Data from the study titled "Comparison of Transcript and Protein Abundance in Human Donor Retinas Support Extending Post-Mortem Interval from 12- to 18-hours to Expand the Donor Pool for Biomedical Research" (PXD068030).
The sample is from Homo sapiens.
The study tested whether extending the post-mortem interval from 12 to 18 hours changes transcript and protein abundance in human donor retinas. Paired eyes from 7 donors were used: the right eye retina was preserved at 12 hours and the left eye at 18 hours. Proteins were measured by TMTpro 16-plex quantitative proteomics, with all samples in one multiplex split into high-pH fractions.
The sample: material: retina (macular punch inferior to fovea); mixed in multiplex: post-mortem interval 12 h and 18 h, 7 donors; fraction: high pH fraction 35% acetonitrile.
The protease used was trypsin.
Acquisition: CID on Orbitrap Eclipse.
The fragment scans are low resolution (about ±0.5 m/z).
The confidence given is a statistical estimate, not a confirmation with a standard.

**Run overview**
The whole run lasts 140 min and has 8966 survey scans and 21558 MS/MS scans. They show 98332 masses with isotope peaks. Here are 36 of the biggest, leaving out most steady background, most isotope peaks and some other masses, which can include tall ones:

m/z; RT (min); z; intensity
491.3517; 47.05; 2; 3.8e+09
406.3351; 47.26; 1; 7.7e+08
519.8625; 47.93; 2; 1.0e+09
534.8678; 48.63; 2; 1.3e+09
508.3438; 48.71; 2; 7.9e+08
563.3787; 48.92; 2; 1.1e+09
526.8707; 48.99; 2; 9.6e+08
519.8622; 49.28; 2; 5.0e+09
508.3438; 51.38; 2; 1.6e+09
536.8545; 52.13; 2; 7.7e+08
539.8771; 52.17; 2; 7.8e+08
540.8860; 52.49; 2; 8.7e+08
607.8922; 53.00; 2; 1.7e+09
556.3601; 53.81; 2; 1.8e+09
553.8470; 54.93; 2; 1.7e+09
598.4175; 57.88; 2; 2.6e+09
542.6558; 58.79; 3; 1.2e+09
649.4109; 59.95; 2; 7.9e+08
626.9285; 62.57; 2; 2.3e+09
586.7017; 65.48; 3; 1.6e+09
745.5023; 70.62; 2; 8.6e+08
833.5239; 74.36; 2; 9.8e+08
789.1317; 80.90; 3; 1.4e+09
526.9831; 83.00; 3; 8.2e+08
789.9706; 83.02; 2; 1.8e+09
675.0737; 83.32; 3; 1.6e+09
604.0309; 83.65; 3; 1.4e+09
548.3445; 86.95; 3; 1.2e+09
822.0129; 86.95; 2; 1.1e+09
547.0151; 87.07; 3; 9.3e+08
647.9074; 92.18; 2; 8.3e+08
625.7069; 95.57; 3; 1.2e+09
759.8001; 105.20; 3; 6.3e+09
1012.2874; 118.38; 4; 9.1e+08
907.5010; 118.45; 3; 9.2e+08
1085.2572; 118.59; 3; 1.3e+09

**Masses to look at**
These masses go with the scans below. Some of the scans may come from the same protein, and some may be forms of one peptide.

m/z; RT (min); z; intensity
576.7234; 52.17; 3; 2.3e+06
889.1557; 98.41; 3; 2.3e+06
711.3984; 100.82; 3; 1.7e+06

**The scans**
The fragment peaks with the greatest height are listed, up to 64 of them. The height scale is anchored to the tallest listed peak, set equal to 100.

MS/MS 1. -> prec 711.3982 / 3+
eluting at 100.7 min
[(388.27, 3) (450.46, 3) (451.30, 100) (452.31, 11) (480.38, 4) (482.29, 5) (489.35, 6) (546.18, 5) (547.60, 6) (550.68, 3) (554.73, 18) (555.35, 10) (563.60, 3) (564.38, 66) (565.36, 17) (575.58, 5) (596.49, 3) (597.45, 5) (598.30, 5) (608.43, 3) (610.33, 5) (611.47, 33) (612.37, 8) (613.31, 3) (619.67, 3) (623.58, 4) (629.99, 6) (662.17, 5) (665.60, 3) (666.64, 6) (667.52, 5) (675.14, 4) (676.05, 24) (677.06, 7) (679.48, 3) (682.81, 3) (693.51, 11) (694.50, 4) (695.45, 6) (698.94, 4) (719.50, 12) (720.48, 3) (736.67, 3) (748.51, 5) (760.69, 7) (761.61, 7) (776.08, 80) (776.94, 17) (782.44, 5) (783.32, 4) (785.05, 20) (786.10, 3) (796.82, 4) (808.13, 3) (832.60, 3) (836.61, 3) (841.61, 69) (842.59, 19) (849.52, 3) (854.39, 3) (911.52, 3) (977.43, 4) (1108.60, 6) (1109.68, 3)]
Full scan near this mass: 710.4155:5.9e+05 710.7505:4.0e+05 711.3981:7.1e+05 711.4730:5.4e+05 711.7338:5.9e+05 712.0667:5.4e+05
Assigned peaks: {"451.30": "y1", "452.31": "y1+i", "554.73": "b7(2+)", "564.38": "y2", "565.36": "y2+i", "611.47": "b8(2+)", "676.05": "b9(2+)", "695.45": "y3", "719.50": "b10(2+) or y10-18(2+)", "748.51": "b4", "776.08": "b11-18(2+)", "782.44": "y4", "785.05": "b11(2+)", "841.61": "b12(2+)", "849.52": "b5", "911.52": "y5", "977.43": "b6", "1108.60": "b7", "1109.68": "b7+i"}
Peptide: (+304.21)-VIC(+57.02)ATQMLESMIK(+304.21)
Posterior probability: 99%
Alternatives: n/a
Source protein: Pyruvate kinase PKM (PKM, P14618)

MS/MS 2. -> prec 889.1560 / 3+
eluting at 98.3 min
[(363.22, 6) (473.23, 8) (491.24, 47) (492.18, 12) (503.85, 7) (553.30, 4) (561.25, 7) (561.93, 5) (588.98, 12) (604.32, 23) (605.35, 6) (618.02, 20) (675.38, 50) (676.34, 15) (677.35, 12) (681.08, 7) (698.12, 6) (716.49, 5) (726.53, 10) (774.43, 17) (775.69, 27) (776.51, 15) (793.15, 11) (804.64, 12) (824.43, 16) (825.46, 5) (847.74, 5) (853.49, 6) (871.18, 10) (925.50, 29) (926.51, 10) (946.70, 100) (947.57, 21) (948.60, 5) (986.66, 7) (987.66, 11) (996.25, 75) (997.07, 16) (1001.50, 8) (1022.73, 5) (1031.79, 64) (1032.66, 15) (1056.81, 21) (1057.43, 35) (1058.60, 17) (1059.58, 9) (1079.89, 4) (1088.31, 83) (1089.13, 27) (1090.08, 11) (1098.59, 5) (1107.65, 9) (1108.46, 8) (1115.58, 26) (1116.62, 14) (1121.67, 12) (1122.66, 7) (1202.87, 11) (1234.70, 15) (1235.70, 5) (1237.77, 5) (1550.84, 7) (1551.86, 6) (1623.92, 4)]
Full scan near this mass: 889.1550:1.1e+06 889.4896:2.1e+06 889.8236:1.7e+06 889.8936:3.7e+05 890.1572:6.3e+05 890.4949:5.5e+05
Assigned peaks: {"363.22": "y3", "473.23": "y4-18", "491.24": "y4", "492.18": "y4+i", "604.32": "y5", "605.35": "y5+i", "618.02": "b9(2+)", "675.38": "y6", "676.34": "y6+i", "716.49": "y14(2+)", "726.53": "b11(2+)", "774.43": "y7", "804.64": "b13(2+)", "824.43": "b5", "825.46": "b5+i", "871.18": "y17(2+)", "925.50": "b6", "926.51": "b6+i", "946.70": "b16(2+)", "996.25": "b17(2+)", "1001.50": "y9", "1031.79": "b18(2+)", "1058.60": "y10", "1059.58": "y10+i", "1088.31": "b19(2+)", "1098.59": "y11-17", "1115.58": "y11", "1116.62": "y11+i", "1121.67": "b8", "1122.66": "b8+i", "1202.87": "b21(2+)", "1234.70": "b9", "1235.70": "b9+i", "1550.84": "b12", "1551.86": "b12+i"}
Peptide: (+304.21)-GMAIFTPVIC(+57.02)GVGGNLVAIQTSR
Posterior probability: 99%
Alternatives: n/a
Source protein: Solute carrier family 41 member 3 (SLC41A3, Q96GZ6)

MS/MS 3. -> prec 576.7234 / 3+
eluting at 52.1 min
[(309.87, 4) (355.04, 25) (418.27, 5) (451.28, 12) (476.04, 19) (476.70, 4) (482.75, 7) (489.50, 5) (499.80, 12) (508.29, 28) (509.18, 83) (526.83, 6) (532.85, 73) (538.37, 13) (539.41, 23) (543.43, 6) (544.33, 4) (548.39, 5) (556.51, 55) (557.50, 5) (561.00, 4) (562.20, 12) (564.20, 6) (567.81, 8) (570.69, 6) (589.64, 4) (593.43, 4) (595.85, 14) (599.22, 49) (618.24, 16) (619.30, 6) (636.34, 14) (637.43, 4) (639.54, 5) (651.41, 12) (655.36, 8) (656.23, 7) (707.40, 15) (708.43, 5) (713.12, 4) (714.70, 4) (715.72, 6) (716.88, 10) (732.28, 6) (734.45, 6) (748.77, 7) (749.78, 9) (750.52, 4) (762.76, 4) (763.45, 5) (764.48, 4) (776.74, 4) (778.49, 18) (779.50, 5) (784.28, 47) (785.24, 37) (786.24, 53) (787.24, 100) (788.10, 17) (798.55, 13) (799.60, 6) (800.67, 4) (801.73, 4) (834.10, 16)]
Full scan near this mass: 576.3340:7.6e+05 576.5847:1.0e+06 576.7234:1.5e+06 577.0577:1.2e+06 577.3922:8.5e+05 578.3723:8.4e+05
Assigned peaks: {"451.28": "y1", "538.37": "y2", "539.41": "b4(2+)", "595.85": "b5(2+)", "599.22": "y5(2+)", "651.41": "y3"}
Peptide: (+304.21)-NIK(+304.21)IISK(+304.21)
Posterior probability: 75%
Alternatives: (+304.21)-LVK(+304.21)QLSK(+304.21) 15%
Source protein: Pyruvate kinase PKM (PKM, P14618), if the peptide is right

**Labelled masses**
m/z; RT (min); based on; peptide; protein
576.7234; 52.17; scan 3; (+304.21)-NIK(+304.21)IISK(+304.21) (uncertain); PKM, if the peptide is right
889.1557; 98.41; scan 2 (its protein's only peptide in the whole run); (+304.21)-GMAIFTPVIC(+57.02)GVGGNLVAIQTSR; SLC41A3 (rests on one peptide)
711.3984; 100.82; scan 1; (+304.21)-VIC(+57.02)ATQMLESMIK(+304.21); PKM